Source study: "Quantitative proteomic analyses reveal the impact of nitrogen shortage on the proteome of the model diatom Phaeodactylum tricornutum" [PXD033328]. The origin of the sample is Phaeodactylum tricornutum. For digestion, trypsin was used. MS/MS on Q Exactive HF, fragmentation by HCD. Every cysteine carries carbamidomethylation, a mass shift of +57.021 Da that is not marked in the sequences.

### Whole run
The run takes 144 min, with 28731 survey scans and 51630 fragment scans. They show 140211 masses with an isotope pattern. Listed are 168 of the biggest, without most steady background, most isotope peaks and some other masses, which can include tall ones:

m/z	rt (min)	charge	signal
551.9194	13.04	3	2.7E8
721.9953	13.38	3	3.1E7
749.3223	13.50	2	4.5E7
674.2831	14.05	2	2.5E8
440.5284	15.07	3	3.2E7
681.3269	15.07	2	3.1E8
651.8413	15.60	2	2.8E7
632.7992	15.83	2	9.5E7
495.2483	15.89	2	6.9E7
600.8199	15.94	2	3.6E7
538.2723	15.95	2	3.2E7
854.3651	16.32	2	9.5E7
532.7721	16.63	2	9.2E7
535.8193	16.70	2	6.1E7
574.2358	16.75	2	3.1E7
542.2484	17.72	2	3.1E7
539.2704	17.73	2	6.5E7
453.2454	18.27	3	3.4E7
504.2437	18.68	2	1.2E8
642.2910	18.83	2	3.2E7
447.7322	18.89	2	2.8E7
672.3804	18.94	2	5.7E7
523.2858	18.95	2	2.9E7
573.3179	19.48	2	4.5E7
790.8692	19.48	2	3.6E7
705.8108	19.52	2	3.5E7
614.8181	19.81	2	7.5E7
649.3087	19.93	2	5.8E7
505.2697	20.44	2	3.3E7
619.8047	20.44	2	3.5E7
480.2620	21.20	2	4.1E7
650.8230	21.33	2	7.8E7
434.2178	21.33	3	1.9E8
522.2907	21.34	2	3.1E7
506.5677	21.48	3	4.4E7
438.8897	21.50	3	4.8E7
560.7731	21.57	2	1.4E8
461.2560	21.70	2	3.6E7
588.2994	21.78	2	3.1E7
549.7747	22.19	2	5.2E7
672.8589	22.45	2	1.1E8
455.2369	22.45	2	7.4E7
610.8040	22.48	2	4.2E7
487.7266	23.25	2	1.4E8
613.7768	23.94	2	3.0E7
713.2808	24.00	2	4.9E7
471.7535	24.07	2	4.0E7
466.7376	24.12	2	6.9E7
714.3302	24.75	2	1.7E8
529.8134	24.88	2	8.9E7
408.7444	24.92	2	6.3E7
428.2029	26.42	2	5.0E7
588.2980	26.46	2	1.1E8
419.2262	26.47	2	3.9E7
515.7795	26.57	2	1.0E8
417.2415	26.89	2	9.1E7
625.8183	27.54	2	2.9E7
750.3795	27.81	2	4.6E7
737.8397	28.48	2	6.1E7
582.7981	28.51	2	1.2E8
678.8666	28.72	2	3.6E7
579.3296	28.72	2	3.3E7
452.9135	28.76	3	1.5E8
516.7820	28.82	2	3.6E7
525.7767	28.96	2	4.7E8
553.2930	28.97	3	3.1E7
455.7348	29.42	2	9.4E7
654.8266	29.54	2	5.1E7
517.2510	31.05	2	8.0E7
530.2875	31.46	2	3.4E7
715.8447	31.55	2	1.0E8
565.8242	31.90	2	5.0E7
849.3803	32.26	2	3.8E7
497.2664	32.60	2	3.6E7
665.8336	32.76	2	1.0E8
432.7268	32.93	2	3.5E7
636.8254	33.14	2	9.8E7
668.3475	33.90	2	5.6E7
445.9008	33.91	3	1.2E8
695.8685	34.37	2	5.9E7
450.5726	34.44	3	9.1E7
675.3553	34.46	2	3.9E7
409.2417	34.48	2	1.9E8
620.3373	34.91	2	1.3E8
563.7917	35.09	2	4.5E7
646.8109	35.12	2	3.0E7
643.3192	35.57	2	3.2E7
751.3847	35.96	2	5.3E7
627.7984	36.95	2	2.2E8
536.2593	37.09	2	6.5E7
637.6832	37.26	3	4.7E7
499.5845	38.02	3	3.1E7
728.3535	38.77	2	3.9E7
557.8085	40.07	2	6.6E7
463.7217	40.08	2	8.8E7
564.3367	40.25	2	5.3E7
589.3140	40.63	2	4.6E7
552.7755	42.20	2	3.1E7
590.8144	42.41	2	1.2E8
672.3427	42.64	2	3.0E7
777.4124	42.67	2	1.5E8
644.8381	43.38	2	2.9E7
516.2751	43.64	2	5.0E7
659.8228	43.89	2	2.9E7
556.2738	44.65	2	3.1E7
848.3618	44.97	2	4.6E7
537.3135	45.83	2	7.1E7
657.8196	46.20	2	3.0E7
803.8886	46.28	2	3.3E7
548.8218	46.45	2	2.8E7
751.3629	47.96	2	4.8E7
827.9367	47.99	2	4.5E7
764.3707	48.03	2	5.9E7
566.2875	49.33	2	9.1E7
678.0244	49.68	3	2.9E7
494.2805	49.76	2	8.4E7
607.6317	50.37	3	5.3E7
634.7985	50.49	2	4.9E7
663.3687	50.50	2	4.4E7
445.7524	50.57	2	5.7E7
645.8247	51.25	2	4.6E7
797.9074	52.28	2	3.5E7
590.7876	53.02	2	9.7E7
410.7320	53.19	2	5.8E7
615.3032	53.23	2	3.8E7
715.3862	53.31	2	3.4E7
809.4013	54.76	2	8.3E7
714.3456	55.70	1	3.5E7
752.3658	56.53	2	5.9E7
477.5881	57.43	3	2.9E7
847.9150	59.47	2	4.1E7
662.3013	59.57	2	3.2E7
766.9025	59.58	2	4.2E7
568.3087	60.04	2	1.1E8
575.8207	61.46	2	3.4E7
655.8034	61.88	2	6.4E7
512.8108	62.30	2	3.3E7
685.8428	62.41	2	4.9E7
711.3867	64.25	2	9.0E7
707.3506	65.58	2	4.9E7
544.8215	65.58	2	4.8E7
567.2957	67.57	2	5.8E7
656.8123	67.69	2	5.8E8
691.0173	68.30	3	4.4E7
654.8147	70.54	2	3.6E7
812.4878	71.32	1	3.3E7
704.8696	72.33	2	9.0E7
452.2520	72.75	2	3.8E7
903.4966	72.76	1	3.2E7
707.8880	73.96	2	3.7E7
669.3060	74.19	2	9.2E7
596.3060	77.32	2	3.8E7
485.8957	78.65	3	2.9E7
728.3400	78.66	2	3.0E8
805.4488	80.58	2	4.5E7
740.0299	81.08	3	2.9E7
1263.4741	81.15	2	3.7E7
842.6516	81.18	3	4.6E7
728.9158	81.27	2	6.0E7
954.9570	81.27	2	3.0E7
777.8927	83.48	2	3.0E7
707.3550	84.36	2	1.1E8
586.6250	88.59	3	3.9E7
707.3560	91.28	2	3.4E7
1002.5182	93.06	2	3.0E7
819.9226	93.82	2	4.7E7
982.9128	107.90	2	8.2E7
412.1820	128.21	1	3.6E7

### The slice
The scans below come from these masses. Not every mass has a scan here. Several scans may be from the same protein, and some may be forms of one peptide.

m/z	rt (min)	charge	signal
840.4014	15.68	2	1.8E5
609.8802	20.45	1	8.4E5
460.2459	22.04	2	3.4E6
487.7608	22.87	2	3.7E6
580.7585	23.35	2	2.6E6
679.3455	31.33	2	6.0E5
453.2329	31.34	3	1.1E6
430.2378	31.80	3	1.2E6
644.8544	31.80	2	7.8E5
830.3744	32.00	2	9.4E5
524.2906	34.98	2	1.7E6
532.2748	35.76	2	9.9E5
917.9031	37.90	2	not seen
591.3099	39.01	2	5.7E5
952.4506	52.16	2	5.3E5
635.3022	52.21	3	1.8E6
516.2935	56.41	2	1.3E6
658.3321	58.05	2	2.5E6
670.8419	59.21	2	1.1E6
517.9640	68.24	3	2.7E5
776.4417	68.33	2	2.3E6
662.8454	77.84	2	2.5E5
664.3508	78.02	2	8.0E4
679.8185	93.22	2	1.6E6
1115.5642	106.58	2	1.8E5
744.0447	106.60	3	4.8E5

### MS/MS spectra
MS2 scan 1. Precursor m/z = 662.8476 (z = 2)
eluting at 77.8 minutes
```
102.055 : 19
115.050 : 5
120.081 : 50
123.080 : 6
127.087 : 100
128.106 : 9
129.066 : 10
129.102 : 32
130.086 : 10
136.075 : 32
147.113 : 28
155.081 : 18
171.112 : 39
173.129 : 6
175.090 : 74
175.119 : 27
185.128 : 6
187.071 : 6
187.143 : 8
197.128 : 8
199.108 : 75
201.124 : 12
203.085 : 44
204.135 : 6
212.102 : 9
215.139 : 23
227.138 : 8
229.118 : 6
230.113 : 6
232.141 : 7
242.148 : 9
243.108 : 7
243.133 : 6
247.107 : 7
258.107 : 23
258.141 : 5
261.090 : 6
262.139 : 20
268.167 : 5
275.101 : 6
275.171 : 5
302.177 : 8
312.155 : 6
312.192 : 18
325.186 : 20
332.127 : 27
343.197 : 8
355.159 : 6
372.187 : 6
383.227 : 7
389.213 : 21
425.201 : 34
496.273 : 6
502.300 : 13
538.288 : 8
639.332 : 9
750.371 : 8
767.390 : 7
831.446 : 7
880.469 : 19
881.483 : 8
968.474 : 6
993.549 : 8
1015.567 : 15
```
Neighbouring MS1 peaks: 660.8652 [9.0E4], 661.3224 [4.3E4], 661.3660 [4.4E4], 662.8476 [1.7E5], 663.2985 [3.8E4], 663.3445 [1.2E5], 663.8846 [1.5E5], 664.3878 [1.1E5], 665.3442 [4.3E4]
ID: AMELLQTIYDK
Certainty: almost certain, 99%
Could also be: none in contention
Identified fragments: 175.090 = a2 | 203.085 = b2 | 425.201 = y3 | 129.102 = y1-H2O | 136.075 = Imm-Y | 147.113 = y1 | 332.127 = b3 | 262.139 = y2 | 325.186 = int(LQT-H2O) | 102.055 = Imm-E | 880.469 = y7 | 130.086 = y1-NH3 | 639.332 = y5 | 343.197 = int(LQT) | 538.288 = y4 | 993.549 = y8 | 750.371 = y6-NH3 | 767.390 = y6

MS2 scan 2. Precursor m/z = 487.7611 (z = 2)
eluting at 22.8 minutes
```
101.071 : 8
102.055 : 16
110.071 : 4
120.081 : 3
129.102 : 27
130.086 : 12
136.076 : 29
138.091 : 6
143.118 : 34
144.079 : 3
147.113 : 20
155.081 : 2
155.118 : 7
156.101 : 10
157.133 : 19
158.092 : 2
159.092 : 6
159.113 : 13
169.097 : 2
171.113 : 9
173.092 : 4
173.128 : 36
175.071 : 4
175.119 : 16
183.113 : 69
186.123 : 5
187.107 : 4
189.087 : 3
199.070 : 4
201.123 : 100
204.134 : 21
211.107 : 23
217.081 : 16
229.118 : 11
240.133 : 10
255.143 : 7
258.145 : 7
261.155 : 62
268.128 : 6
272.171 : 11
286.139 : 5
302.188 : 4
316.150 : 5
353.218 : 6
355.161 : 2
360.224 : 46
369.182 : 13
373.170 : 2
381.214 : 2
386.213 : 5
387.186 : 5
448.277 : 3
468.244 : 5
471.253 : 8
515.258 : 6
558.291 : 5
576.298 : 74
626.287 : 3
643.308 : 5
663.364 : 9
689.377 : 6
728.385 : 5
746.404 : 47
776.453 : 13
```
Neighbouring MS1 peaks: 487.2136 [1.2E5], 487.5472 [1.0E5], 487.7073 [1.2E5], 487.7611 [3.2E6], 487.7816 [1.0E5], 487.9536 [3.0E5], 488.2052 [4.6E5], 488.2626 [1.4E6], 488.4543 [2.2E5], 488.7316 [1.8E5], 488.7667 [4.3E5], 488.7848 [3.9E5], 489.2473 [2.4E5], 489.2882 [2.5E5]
ID: EVGLSEVGGK
Certainty: almost certain, 99%
Could also be: none in contention
Identified fragments: 201.123 = a2 | 576.298 = y6 | 261.155 = y3 | 746.404 = y8 | 360.224 = y4 | 143.118 = int(GL-CO) | 129.102 = y1-H2O | 211.107 = b2-H2O | 204.134 = y2 | 147.113 = y1 | 102.055 = a1 | 217.081 = int(SE) | 130.086 = y1-NH3 | 229.118 = b2 | 171.113 = int(GL) | 471.253 = y5-H2O | 258.145 = a3 | 689.377 = y7 | 268.128 = b3-H2O | 286.139 = b3 | 186.123 = y2-H2O | 728.385 = y8-H2O | 316.150 = int(SEV) | 387.186 = int(GLSE) | 468.244 = b5-H2O | 558.291 = y6-H2O | 187.107 = y2-NH3 | 199.070 = int(SE-H2O) | 189.087 = int(SE-CO) | 381.214 = b4-H2O | 373.170 = int(SEVG)

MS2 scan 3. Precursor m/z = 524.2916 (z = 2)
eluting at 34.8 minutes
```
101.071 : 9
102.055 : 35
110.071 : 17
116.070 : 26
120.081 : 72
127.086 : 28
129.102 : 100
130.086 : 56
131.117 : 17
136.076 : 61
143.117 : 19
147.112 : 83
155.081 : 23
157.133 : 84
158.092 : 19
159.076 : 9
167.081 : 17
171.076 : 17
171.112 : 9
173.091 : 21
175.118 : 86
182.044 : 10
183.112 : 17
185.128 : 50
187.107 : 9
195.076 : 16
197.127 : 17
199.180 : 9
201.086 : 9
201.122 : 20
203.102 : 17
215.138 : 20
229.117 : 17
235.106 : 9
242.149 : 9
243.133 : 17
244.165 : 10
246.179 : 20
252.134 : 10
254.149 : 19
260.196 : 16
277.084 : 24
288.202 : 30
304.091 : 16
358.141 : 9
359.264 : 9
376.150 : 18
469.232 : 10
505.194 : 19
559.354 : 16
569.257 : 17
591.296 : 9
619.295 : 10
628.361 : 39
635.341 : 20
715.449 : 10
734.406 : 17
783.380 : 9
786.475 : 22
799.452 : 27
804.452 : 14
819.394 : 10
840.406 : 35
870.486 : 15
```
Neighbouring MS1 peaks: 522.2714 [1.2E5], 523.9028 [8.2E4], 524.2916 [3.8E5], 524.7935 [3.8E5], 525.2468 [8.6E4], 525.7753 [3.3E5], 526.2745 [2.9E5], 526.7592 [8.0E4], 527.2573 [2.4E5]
ID: LAEVM[+15.9949]EIVK
Certainty: almost certain, 99%
Could also be: none in contention
Identified fragments: 129.102 = y1-H2O | 157.133 = a2 | 147.112 = y1 | 130.086 = y1-NH3 | 185.128 = b2 | 102.055 = Imm-E | 799.452 = y7-CH4SO | 635.341 = y5 | 246.179 = y2 | 505.194 = int(EVM[+15.9949]E) | 376.150 = int(EVM[+15.9949]) | 734.406 = y6 | 870.486 = y8-CH4SO | 358.141 = int(EVM[+15.9949]-H2O) | 359.264 = y3

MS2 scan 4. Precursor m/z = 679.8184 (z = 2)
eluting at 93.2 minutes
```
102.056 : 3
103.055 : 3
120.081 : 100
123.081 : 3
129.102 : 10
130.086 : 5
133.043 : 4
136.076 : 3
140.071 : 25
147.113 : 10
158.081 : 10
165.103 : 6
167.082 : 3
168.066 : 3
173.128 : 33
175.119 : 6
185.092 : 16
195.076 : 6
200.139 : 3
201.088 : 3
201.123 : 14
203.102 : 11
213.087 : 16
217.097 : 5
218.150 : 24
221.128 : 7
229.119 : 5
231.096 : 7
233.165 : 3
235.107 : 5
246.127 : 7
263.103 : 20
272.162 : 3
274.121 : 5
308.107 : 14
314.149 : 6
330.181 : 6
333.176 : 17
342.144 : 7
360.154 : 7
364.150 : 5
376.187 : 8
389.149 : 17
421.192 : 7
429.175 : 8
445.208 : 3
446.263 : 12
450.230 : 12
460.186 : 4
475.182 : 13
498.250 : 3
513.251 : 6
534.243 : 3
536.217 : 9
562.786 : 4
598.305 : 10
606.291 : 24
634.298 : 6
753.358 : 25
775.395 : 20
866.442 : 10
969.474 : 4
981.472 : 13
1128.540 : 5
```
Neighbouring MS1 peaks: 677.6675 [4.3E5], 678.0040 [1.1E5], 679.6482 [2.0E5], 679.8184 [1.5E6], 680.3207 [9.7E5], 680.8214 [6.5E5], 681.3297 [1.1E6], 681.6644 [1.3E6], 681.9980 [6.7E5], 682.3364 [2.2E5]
ID: ETFDLFCLDAK
Certainty: almost certain, 99%
Could also be: none in contention
Identified fragments: 120.081 = Imm-F | 606.291 = y5 | 218.150 = y2 | 263.103 = int(FD) | 333.176 = y3 | 389.149 = int(CLD) | 213.087 = b2-H2O | 308.107 = int(FC) | 201.123 = y2-NH3 | 475.182 = b4-H2O | 981.472 = y8 | 446.263 = y4 | 203.102 = a2 | 147.113 = y1 | 129.102 = y1-H2O | 866.442 = y7 | 536.217 = int(DLFC) | 376.187 = int(FDL) | 231.096 = b2 | 421.192 = int(LFC) | 360.154 = b3-H2O | 246.127 = int(CL-CO) | 364.150 = int(TFD) | 274.121 = int(CL) | 130.086 = y1-NH3 | 235.107 = int(FD-CO) | 1128.540 = y9 | 229.119 = int(DL) | 460.186 = int(CLDA) | 133.043 = Imm-C(cam) | 102.056 = a1 | 200.139 = y2-H2O

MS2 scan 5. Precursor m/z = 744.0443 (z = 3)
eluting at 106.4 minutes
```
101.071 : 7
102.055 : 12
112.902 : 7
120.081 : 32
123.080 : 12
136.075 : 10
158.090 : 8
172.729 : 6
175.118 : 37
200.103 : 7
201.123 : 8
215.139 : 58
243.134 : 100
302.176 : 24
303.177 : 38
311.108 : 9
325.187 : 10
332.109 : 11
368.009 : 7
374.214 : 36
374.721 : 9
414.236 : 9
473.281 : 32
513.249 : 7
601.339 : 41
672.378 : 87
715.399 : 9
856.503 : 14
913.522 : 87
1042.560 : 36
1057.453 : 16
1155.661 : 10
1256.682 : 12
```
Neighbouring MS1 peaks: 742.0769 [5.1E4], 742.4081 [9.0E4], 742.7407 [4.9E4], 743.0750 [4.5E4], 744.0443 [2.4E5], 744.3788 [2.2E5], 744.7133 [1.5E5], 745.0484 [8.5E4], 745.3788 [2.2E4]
ID: IEISDEDTATLEGLAAQVAGAR
Certainty: almost certain, 99%
Could also be: none in contention
Identified fragments: 243.134 = b2 | 672.378 = y7 | 913.522 = y10 | 215.139 = a2 | 601.339 = y6 | 303.177 = y3 | 175.118 = y1 | 374.214 = y4 | 1042.560 = y11 | 473.281 = y5 | 1057.453 = b10-H2O | 856.503 = y9 | 102.055 = Imm-E | 1256.682 = y13 | 332.109 = int(SDE) | 158.090 = y1-NH3 | 201.123 = int(IS) | 200.103 = int(AQ) | 101.071 = Imm-Q

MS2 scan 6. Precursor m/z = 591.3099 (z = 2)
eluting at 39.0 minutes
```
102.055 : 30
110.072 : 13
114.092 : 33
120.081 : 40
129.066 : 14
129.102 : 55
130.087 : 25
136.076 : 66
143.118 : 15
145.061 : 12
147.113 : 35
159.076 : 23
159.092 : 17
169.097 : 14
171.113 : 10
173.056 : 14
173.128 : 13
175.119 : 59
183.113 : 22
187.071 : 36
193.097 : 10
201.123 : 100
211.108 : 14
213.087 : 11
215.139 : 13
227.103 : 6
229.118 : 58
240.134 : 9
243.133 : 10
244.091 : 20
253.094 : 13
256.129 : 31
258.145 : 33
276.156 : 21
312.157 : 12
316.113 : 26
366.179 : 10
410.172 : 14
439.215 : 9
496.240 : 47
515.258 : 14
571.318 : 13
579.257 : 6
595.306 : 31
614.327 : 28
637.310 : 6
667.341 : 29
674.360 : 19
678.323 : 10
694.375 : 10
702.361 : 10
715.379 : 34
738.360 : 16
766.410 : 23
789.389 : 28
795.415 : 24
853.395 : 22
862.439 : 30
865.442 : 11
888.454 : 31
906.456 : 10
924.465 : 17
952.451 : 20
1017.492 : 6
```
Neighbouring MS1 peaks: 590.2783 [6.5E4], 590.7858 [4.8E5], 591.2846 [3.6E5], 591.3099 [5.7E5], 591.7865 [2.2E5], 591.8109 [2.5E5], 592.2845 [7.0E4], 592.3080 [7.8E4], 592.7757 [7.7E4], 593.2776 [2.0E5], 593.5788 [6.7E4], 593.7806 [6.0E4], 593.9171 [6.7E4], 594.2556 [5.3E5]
ID: SGIETVVGYEK
Certainty: highly likely, 90%
Could also be: none in contention
Identified fragments: 136.076 = Imm-Y | 129.102 = y1-H2O | 496.240 = y4 | 147.113 = y1 | 258.145 = b3 | 595.306 = y5 | 102.055 = Imm-E | 130.087 = y1-NH3 | 276.156 = y2 | 924.465 = y8 | 145.061 = b2 | 906.456 = b9 | 694.375 = y6 | 240.134 = b3-H2O | 439.215 = y3 | 1017.492 = b10-H2O

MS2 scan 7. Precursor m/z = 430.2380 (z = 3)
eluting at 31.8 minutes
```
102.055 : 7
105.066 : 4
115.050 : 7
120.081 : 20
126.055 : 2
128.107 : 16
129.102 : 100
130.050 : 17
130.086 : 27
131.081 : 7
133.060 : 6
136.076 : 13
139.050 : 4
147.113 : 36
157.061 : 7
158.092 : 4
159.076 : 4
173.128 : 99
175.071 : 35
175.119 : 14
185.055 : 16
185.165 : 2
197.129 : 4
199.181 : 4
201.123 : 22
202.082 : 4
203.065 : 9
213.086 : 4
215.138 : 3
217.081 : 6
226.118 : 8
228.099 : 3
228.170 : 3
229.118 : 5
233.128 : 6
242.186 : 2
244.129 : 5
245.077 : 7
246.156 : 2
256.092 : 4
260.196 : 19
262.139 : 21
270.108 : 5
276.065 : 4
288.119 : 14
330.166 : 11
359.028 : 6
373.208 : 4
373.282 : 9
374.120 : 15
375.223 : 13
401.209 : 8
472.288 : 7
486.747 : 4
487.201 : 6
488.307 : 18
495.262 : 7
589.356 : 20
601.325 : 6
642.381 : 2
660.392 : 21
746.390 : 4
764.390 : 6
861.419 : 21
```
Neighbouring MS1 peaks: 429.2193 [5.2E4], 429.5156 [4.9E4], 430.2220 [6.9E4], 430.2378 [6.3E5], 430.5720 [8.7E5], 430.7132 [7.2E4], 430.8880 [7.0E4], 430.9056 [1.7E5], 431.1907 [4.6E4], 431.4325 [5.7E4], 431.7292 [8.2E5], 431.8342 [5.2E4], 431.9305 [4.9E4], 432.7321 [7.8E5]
ID: SIVKDEELLDK
Certainty: almost certain, 99%
Could also be: none in contention
Identified fragments: 129.102 = y1-H2O | 173.128 = a2 | 147.113 = y1 | 130.086 = y1-NH3 | 201.123 = b2 | 861.419 = y7 | 262.139 = y2 | 488.307 = y4 | 374.120 = int(DEE) | 375.223 = y3 | 102.055 = Imm-E | 495.262 = y8^2 | 487.201 = int(DEEL) | 244.129 = y2-H2O | 746.390 = y6 | 486.747 = y8-NH3^2

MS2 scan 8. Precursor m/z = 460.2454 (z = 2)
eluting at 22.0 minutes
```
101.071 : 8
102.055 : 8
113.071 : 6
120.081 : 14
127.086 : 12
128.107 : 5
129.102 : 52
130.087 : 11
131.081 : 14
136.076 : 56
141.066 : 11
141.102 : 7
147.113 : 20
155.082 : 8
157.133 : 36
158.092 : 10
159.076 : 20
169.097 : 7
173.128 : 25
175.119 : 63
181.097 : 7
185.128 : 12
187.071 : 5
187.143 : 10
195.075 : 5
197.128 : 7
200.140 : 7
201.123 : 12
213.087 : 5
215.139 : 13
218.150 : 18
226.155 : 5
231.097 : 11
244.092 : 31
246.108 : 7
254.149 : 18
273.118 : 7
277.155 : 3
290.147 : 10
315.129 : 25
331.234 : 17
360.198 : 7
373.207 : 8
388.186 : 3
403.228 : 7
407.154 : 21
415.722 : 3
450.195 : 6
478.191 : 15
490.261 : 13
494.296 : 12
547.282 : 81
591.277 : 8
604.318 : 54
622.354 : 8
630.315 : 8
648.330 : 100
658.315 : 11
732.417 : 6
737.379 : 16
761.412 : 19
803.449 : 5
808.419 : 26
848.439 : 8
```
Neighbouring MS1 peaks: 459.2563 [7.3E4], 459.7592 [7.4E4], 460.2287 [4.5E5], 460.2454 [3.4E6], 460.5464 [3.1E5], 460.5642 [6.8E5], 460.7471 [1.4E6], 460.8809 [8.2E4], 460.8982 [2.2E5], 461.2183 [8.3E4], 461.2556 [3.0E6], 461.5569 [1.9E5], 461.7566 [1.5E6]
ID: ASLTGSLDR
Certainty: almost certain, 99%
Could also be: none in contention
Identified fragments: 648.330 = y6 | 547.282 = y5 | 175.119 = y1 | 159.076 = b2 | 761.412 = y7 | 254.149 = b3-H2O | 131.081 = a2 | 490.261 = y4 | 141.066 = b2-H2O | 158.092 = y1-NH3 | 290.147 = y2 | 373.207 = b4 | 630.315 = y6-H2O | 848.439 = y8 | 403.228 = y3 | 246.108 = int(TGS) | 273.118 = y2-NH3 | 415.722 = y8-H2O^2

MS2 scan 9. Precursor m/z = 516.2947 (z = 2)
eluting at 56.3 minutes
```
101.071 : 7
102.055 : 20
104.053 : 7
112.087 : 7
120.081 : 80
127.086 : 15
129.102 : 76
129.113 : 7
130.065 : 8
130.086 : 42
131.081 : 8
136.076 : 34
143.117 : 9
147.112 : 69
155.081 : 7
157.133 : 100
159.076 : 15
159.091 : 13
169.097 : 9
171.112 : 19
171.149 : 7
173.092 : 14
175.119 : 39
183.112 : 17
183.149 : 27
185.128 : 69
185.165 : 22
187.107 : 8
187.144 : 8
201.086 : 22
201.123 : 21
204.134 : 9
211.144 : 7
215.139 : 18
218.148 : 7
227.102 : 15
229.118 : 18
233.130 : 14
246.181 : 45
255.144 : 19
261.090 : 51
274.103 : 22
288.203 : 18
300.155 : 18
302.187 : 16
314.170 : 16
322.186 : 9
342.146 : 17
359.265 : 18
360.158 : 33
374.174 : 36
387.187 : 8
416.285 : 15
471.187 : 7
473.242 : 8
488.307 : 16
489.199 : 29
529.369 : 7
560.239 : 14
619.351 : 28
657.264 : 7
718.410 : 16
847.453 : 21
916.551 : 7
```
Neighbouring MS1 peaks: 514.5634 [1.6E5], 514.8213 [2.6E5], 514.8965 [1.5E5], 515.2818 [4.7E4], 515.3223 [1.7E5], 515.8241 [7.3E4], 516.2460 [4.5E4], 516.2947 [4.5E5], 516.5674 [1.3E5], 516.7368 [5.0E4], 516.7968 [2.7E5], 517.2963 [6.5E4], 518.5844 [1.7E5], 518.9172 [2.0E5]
Compared with scan 3, the neutral mass is about 15.99 Da lighter. Recurring here: that scan's b2, y1, y2 and y3. Shifted by that mass: scan 3's y5 to 619.351, y6 to 718.410.
ID: LAEVMEIVK
Certainty: almost certain, 99%
Could also be: none in contention
Identified fragments: 157.133 = a2 | 129.102 = y1-H2O | 185.128 = b2 | 147.112 = y1 | 246.181 = y2 | 130.086 = y1-NH3 | 374.174 = int(MEI) | 360.158 = int(EVM) | 489.199 = int(EVME) | 619.351 = y5 | 847.453 = y7 | 102.055 = Imm-E | 300.155 = int(AEV) | 359.265 = y3 | 342.146 = int(EVM-H2O) | 314.170 = b3 | 488.307 = y4 | 718.410 = y6 | 473.242 = int(VMEI) | 104.053 = Imm-M

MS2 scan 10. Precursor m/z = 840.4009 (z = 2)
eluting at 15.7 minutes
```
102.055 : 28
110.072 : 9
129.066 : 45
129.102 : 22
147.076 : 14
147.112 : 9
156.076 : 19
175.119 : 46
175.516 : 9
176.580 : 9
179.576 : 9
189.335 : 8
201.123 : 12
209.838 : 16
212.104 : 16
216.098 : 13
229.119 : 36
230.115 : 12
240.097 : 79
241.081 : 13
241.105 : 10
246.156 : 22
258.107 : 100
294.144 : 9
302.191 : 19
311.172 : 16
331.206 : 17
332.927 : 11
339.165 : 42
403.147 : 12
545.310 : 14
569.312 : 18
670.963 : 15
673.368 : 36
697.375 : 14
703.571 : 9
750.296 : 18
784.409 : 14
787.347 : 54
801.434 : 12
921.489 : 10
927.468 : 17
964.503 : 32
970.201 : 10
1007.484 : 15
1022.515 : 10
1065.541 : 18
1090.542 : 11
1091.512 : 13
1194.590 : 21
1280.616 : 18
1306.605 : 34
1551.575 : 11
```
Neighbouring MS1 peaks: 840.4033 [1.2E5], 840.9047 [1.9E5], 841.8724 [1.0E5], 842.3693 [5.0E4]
ID: EQVEETYQQQK[+43.0058]AR
Certainty: highly likely, 90%
Could also be: none in contention
Identified fragments: 258.107 = b2 | 240.097 = b2-H2O | 175.119 = y1 | 339.165 = b3-H2O | 673.368 = y5 | 229.119 = int(VE) | 1306.605 = y10-NH3 | 964.503 = y7 | 102.055 = a1 | 246.156 = y2 | 1194.590 = y9 | 1065.541 = y8 | 784.409 = y6-NH3 | 545.310 = y4 | 241.081 = b2-NH3 | 801.434 = y6 | 201.123 = int(VE-CO) | 230.115 = a2

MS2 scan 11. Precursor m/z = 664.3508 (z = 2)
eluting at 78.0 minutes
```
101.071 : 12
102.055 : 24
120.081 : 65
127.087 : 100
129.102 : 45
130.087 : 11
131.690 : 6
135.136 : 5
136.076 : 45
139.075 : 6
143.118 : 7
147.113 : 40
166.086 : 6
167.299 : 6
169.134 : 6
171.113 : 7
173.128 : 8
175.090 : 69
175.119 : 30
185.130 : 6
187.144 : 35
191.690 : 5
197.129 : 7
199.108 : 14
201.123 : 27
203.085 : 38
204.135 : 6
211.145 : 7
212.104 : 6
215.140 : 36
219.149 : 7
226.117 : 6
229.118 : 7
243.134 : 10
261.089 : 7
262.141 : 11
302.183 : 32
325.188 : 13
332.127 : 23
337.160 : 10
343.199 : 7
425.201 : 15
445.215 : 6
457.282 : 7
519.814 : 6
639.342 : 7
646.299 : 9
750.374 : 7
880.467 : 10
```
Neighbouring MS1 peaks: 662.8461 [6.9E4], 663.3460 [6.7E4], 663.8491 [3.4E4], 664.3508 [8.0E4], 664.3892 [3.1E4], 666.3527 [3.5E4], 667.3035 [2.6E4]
ID: AMELLQTIYDK as its M+3 isotope
Certainty: almost certain, 99%
Could also be: none in contention
Identified fragments: 175.090 = a2 | 136.076 = Imm-Y | 129.102 = y1-H2O | 147.113 = y1 | 203.085 = b2 | 102.055 = Imm-E | 332.127 = b3 | 425.201 = y3 | 325.188 = int(LQT-H2O) | 101.071 = Imm-Q | 130.087 = y1-NH3 | 262.141 = y2 | 880.467 = y7 | 343.199 = int(LQT) | 750.374 = y6-NH3 | 639.342 = y5 | 445.215 = b4

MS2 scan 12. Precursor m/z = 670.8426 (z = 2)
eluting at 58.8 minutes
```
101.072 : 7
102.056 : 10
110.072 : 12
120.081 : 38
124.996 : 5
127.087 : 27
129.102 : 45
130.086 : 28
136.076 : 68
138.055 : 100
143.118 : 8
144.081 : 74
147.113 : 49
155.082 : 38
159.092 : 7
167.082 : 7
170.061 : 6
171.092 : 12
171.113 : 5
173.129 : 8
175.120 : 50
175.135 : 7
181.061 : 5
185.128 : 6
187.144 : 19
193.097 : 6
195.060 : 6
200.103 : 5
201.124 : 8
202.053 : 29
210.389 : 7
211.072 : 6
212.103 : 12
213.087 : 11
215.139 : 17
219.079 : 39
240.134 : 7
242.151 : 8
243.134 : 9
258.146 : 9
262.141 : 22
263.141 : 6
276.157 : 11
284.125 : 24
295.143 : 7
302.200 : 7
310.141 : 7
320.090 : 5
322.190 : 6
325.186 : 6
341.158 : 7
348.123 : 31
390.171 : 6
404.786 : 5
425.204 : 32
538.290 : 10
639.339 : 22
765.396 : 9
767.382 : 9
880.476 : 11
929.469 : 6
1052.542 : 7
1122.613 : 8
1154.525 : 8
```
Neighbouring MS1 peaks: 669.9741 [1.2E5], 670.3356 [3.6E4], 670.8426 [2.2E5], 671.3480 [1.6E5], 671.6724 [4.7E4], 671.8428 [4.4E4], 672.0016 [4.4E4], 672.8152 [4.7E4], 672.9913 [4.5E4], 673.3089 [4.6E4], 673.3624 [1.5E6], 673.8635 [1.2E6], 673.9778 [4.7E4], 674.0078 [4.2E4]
Relative to scan 1, the neutral mass is about 15.99 Da heavier. The peaks in common include that scan's y1, y2, y3, y4, y5, y6 and y7. Shifted by that mass: that scan's b2 to 219.079, b3 to 348.123.
ID: AM[+15.9949]ELLQTIYDK
Certainty: almost certain, 99%
Could also be: none in contention
Identified fragments: 136.076 = Imm-Y | 147.113 = y1 | 129.102 = y1-H2O | 219.079 = b2 | 155.082 = b2-CH4SO | 425.204 = y3 | 348.123 = b3 | 130.086 = y1-NH3 | 284.125 = b3-CH4SO | 262.141 = y2 | 639.339 = y5 | 880.476 = y7 | 538.290 = y4 | 102.056 = Imm-E | 767.382 = y6 | 1122.613 = y9 | 101.072 = Imm-Q | 390.171 = int(M[+15.9949]EL)

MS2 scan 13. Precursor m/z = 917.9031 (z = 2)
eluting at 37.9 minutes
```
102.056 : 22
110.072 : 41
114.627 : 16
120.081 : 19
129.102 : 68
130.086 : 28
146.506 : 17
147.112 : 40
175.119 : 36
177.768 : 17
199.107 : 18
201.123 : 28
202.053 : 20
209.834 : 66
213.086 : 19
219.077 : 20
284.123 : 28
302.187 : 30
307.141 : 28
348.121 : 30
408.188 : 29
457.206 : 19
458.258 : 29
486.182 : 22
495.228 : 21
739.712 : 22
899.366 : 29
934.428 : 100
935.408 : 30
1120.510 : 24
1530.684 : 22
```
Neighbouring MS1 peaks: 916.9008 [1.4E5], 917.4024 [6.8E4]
ID: AM[+15.9949]EVHEWPDLNSTCK as its M+2 isotope
Certainty: almost certain, 99%
Could also be: none in contention
Identified fragments: 934.428 = y8 | 129.102 = y1-H2O | 110.072 = Imm-H | 147.112 = y1 | 348.121 = b3 | 408.188 = y3 | 899.366 = b7 | 307.141 = y2 | 284.123 = b3-CH4SO | 130.086 = y1-NH3 | 1120.510 = y9 | 102.056 = Imm-E | 495.228 = y4 | 219.077 = b2 | 213.086 = int(PD)

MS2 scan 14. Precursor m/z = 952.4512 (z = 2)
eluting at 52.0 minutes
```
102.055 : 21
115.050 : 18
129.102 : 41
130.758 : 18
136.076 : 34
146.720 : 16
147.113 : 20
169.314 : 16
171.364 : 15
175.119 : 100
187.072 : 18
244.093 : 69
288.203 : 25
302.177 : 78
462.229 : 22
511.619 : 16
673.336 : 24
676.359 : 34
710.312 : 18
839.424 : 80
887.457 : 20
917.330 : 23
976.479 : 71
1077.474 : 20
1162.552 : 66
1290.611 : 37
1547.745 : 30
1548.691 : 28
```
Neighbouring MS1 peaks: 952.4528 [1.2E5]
ID: GGEIGAEQWHYTIESAR
Certainty: almost certain, 99%
Could also be: none in contention
Identified fragments: 175.119 = y1 | 839.424 = y7 | 976.479 = y8 | 244.093 = b3 | 1162.552 = y9 | 1290.611 = y10 | 136.076 = Imm-Y | 676.359 = y6 | 1547.745 = y13 | 462.229 = y4 | 102.055 = Imm-E | 187.072 = int(GE) | 115.050 = b2

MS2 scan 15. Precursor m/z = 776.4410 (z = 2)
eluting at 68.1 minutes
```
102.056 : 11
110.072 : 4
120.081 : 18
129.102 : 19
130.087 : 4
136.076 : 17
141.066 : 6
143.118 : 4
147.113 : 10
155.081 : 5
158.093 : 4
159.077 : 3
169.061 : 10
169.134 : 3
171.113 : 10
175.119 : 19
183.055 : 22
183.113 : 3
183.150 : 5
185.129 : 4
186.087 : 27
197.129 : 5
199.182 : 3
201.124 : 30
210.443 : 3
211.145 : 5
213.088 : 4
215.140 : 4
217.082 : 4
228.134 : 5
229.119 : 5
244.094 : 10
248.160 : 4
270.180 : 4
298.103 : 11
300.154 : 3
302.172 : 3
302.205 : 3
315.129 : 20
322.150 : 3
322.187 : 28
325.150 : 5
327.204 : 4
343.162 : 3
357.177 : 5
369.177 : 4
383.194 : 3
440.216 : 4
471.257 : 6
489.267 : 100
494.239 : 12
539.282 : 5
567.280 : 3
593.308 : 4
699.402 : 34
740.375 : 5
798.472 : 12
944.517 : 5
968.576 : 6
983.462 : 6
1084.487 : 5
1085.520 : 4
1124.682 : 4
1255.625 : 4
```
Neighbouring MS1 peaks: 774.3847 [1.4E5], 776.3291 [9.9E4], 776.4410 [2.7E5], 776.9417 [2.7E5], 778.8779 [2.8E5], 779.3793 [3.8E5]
ID: ANELGVAVVPIPGSTK
Certainty: almost certain, 99%
Could also be: none in contention
Identified fragments: 489.267 = y5 | 699.402 = y7 | 186.087 = b2 | 315.129 = b3 | 129.102 = y1-H2O | 798.472 = y8 | 102.056 = Imm-E | 298.103 = b3-NH3 | 244.094 = int(NE) | 147.113 = y1 | 169.061 = b2-NH3 | 171.113 = int(LG) | 471.257 = y5-H2O | 968.576 = y10 | 183.150 = int(PI-CO) | 228.134 = int(GVA) | 197.129 = int(VP) | 211.145 = int(PI) | 357.177 = int(NEL) | 155.081 = int(PG) | 248.160 = y2 | 158.093 = a2 | 143.118 = int(LG-CO) | 270.180 = int(LGV) | 130.087 = y1-NH3 | 327.204 = int(GVAV) | 343.162 = int(PGST) | 300.154 = int(ELG) | 567.280 = b6-NH3 | 169.134 = int(VP-CO)

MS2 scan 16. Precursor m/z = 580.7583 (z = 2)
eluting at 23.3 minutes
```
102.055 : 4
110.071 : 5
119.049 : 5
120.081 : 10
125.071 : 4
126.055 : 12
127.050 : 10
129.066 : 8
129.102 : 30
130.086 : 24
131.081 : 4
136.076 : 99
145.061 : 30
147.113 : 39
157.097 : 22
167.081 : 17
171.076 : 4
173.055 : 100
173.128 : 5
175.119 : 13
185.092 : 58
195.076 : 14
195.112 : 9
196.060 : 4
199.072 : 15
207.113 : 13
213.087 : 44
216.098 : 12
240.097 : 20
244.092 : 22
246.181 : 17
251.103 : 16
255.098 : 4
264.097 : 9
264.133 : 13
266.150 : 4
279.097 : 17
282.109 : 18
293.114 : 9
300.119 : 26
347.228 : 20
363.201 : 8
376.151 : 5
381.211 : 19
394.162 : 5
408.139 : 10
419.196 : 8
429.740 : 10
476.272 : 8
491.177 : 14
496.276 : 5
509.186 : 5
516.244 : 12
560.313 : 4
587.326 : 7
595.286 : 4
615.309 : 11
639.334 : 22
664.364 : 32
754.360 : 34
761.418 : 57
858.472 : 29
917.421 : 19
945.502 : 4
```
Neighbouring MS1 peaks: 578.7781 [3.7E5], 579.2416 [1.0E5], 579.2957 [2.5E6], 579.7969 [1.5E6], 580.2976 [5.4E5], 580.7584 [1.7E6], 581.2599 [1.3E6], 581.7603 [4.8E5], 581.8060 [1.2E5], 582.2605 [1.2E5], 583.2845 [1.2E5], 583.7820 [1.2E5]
ID: DGAYDYETVK
Certainty: almost certain, 99%
Could also be: none in contention
Identified fragments: 173.055 = b2 | 136.076 = Imm-Y | 147.113 = y1 | 754.360 = y6 | 145.061 = a2 | 129.102 = y1-H2O | 130.086 = y1-NH3 | 639.334 = y5 | 244.092 = b3 | 347.228 = y3 | 917.421 = y7 | 246.181 = y2 | 216.098 = a3 | 408.139 = int(DYE) | 476.272 = y4 | 509.186 = int(DYET) | 394.162 = int(YET) | 376.151 = int(YET-H2O) | 102.055 = Imm-E

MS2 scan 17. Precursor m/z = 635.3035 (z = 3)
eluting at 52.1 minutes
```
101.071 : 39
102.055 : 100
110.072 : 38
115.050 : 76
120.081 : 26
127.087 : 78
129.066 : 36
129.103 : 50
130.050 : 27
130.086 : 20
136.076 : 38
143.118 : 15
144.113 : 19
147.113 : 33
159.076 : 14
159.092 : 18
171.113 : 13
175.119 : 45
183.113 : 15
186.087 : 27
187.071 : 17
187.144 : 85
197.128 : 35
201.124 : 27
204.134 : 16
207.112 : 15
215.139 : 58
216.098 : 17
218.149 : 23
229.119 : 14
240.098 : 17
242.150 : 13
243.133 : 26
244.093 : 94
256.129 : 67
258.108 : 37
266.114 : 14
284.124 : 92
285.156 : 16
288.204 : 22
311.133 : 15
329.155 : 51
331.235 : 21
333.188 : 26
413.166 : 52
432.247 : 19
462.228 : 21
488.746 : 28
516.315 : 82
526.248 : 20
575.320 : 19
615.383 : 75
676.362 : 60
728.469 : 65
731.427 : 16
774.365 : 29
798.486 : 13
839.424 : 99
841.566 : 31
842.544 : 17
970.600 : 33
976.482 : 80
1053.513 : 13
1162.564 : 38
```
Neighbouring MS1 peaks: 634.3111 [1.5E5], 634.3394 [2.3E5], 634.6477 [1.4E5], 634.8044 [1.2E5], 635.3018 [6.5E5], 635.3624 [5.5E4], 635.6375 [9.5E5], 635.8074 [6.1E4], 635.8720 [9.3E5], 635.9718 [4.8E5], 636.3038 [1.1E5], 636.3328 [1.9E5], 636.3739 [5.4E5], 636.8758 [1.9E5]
The same neutral mass as scan 14, at another charge and at about the same time. Recurring here: scan 14's b2, b3, y1, y4, y6, y7, y8 and y9.
ID: GGEIGAEQWHYTIESAR
Certainty: almost certain, 99%
Could also be: none in contention
Identified fragments: 102.055 = Imm-E | 839.424 = y7 | 244.093 = b3 | 976.482 = y8 | 115.050 = b2 | 676.362 = y6 | 175.119 = y1 | 101.071 = Imm-Q | 110.072 = Imm-H | 136.076 = Imm-Y | 1162.564 = y9 | 258.108 = int(GAE) | 774.365 = y13^2 | 488.746 = y8^2 | 333.188 = y3 | 462.228 = y4 | 575.320 = y5 | 159.092 = Imm-W | 240.098 = int(GAE-H2O) | 216.098 = a3 | 242.150 = int(IGA)

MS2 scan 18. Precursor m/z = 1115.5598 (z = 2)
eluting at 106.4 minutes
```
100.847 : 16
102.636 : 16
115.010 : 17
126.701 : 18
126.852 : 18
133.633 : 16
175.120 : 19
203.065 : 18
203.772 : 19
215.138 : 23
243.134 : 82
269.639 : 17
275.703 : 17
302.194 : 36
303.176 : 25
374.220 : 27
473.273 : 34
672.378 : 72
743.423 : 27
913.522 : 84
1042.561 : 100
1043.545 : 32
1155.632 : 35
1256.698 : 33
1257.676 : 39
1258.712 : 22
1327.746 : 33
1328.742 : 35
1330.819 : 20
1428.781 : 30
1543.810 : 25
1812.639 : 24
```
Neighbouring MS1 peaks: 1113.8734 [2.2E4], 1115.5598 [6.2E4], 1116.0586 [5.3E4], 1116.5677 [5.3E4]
The same neutral mass as scan 5, at another charge and at about the same time. Shared peaks include that scan's b2, y1, y3, y4, y7, y10, y11 and y13.
ID: IEISDEDTATLEGLAAQVAGAR
Certainty: almost certain, 99%
Could also be: none in contention
Identified fragments: 1042.561 = y11 | 913.522 = y10 | 243.134 = b2 | 672.378 = y7 | 1328.742 = y14+i | 1155.632 = y12 | 1256.698 = y13 | 1327.746 = y14 | 1428.781 = y15 | 374.220 = y4 | 743.423 = y8 | 303.176 = y3 | 1543.810 = y16 | 215.138 = a2 | 175.120 = y1 | 203.065 = int(SD)

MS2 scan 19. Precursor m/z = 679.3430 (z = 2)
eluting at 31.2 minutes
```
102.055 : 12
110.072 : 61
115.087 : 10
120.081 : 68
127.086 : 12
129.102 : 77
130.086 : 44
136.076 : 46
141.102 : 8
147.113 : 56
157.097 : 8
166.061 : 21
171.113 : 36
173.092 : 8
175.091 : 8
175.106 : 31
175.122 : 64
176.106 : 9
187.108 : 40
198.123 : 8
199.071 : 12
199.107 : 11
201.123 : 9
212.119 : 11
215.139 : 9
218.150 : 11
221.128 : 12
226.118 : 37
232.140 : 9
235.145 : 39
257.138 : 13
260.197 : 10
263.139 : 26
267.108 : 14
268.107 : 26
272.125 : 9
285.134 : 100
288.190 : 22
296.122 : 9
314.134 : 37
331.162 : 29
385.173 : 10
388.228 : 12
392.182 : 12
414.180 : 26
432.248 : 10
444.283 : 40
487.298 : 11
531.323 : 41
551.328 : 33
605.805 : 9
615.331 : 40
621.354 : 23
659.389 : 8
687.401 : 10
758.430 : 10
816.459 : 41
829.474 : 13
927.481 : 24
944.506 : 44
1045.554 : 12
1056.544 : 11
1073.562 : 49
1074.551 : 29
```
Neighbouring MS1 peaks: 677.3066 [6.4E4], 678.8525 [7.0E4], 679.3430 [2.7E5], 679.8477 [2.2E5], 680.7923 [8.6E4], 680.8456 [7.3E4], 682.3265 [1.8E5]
ID: FHEQGLDATLAR
Certainty: highly likely, 90%
Could also be: none in contention
Identified fragments: 285.134 = b2 | 120.081 = Imm-F | 175.122 = y1 | 110.072 = Imm-H | 1073.562 = y10 | 944.506 = y9 | 531.323 = y5 | 816.459 = y8 | 414.180 = b3 | 927.481 = y9-NH3 | 257.138 = a2 | 102.055 = Imm-E | 1056.544 = y10-NH3 | 605.805 = y11^2

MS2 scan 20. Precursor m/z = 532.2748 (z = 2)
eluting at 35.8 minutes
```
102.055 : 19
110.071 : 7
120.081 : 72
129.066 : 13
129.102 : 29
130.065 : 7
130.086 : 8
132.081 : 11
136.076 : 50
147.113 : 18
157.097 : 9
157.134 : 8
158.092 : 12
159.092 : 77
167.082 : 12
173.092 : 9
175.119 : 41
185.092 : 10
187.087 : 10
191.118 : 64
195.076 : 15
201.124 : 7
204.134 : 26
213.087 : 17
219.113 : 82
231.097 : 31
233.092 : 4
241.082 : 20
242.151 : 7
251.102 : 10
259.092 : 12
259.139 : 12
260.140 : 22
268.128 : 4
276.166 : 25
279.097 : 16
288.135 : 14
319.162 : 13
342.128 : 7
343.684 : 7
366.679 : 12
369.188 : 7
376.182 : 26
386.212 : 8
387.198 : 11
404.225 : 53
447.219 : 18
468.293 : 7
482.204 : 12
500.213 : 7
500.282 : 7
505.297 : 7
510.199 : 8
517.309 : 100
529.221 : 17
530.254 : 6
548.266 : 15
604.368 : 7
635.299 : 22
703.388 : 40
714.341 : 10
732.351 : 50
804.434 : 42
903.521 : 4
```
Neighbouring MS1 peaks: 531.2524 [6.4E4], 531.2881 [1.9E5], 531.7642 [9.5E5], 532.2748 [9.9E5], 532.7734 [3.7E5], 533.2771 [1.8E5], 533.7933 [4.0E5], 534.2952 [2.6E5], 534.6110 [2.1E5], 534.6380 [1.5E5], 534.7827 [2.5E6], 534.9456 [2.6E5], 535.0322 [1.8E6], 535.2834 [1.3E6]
ID: FALPSTAGN[+0.9840]GK
Certainty: almost certain, 98%
Could also be: none in contention
Identified fragments: 219.113 = b2 | 120.081 = Imm-F | 191.118 = a2 | 732.351 = y8 | 129.102 = y1-H2O | 376.182 = y4 | 204.134 = y2 | 635.299 = y7 | 447.219 = y5 | 147.113 = y1 | 529.221 = int(PSTAGN[+0.9840]) | 548.266 = y6 | 319.162 = y3 | 366.679 = y8^2 | 714.341 = y8-H2O | 130.086 = y1-NH3 | 530.254 = y6-H2O

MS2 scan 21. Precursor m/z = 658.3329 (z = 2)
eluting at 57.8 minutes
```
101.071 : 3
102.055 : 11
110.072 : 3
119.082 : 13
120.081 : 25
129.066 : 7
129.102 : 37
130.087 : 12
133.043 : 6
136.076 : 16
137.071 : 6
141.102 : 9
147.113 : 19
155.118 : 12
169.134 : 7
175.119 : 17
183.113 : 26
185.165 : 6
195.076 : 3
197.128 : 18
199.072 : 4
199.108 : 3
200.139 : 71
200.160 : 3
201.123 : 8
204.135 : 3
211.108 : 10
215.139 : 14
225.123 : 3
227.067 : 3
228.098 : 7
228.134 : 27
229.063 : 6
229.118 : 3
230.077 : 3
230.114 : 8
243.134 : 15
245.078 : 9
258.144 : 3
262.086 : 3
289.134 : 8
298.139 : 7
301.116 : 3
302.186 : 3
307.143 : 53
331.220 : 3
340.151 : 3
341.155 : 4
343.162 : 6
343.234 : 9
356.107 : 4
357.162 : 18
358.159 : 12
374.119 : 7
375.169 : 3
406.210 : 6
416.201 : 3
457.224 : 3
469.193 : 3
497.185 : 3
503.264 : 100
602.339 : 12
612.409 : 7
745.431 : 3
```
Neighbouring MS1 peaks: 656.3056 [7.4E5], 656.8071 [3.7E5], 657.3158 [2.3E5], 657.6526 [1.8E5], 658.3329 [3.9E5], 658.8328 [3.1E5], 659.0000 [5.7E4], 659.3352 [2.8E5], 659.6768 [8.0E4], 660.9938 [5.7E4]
ID: NLEDELVPVCK
Certainty: almost certain, 99%
Could also be: none in contention
Identified fragments: 503.264 = y4 | 200.139 = a2 | 307.143 = y2 | 129.102 = y1-H2O | 228.134 = b2 | 147.113 = y1 | 357.162 = int(PVC) | 197.128 = int(VP) | 243.134 = int(LE) | 215.139 = int(LE-CO) | 358.159 = int(LED) | 130.087 = y1-NH3 | 602.339 = y5 | 102.055 = Imm-E | 211.108 = b2-NH3 | 245.078 = int(ED) | 289.134 = y2-H2O | 169.134 = int(VP-CO) | 374.119 = int(EDE) | 406.210 = y3 | 133.043 = Imm-C(cam) | 356.107 = int(EDE-H2O) | 227.067 = int(ED-H2O) | 340.151 = b3-NH3 | 225.123 = int(LE-H2O)

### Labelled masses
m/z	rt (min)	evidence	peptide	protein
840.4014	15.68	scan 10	EQVEETYQQQK[+43.0058]AR	Uncharacterized protein (B7FTY3)
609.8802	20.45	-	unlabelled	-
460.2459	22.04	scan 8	ASLTGSLDR	NADP-dependent oxidoreductase domain-containing protein (B7FUG6)
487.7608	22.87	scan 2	EVGLSEVGGK	NADP-dependent oxidoreductase domain-containing protein (B7FUG6)
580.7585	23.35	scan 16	DGAYDYETVK	NADP-dependent oxidoreductase domain-containing protein (B7FUG6)
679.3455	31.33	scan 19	FHEQGLDATLAR	Uncharacterized protein (B7FTY3)
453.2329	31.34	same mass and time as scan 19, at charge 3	FHEQGLDATLAR	Uncharacterized protein (B7FTY3)
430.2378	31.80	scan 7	SIVKDEELLDK	Uncharacterized protein (B7FTY3)
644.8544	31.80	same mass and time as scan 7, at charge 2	SIVKDEELLDK	Uncharacterized protein (B7FTY3)
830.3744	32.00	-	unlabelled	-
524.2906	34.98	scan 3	LAEVM[+15.9949]EIVK	Uncharacterized protein (B7FTY3)
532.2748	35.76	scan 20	FALPSTAGN[+0.9840]GK	NADP-dependent oxidoreductase domain-containing protein (B7FUG6)
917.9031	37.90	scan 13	AM[+15.9949]EVHEWPDLNSTCK as its M+2 isotope	Uncharacterized protein (B7FTY3)
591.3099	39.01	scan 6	SGIETVVGYEK	Uncharacterized protein (B7FTY3)
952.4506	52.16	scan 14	GGEIGAEQWHYTIESAR	Uncharacterized protein (B7FTY3)
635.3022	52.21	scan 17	GGEIGAEQWHYTIESAR	Uncharacterized protein (B7FTY3)
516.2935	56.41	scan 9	LAEVMEIVK	Uncharacterized protein (B7FTY3)
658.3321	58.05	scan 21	NLEDELVPVCK	NADP-dependent oxidoreductase domain-containing protein (B7FUG6)
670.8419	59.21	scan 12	AM[+15.9949]ELLQTIYDK	NADP-dependent oxidoreductase domain-containing protein (B7FUG6)
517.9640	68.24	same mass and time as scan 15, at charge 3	ANELGVAVVPIPGSTK	NADP-dependent oxidoreductase domain-containing protein (B7FUG6)
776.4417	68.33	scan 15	ANELGVAVVPIPGSTK	NADP-dependent oxidoreductase domain-containing protein (B7FUG6)
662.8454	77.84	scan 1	AMELLQTIYDK	NADP-dependent oxidoreductase domain-containing protein (B7FUG6)
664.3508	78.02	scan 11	AMELLQTIYDK as its M+3 isotope	NADP-dependent oxidoreductase domain-containing protein (B7FUG6)
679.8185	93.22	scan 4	ETFDLFCLDAK	Uncharacterized protein (B7FTY3)
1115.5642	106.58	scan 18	IEISDEDTATLEGLAAQVAGAR	NADP-dependent oxidoreductase domain-containing protein (B7FUG6)
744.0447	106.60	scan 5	IEISDEDTATLEGLAAQVAGAR	NADP-dependent oxidoreductase domain-containing protein (B7FUG6)

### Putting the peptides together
- Scans 1, 2, 5, 8, 11, 12, 15, 16, 18, 20 and 21: 8 peptides of NADP-dependent oxidoreductase domain-containing protein (PHATRDRAFT_44546, B7FUG6). These scans cover residues 7-17, 40-50, 81-99, 137-146, 170-180, 253-268 and 281-302 of its 316 residues.
- Scans 3, 4, 6, 7, 9, 10, 13, 14, 17 and 19: 8 peptides of Uncharacterized protein (PHATRDRAFT_44393, B7FTY3). These scans cover residues 89-100, 119-129, 192-202, 326-340, 358-374, 409-430 and 479-489 of its 596 residues.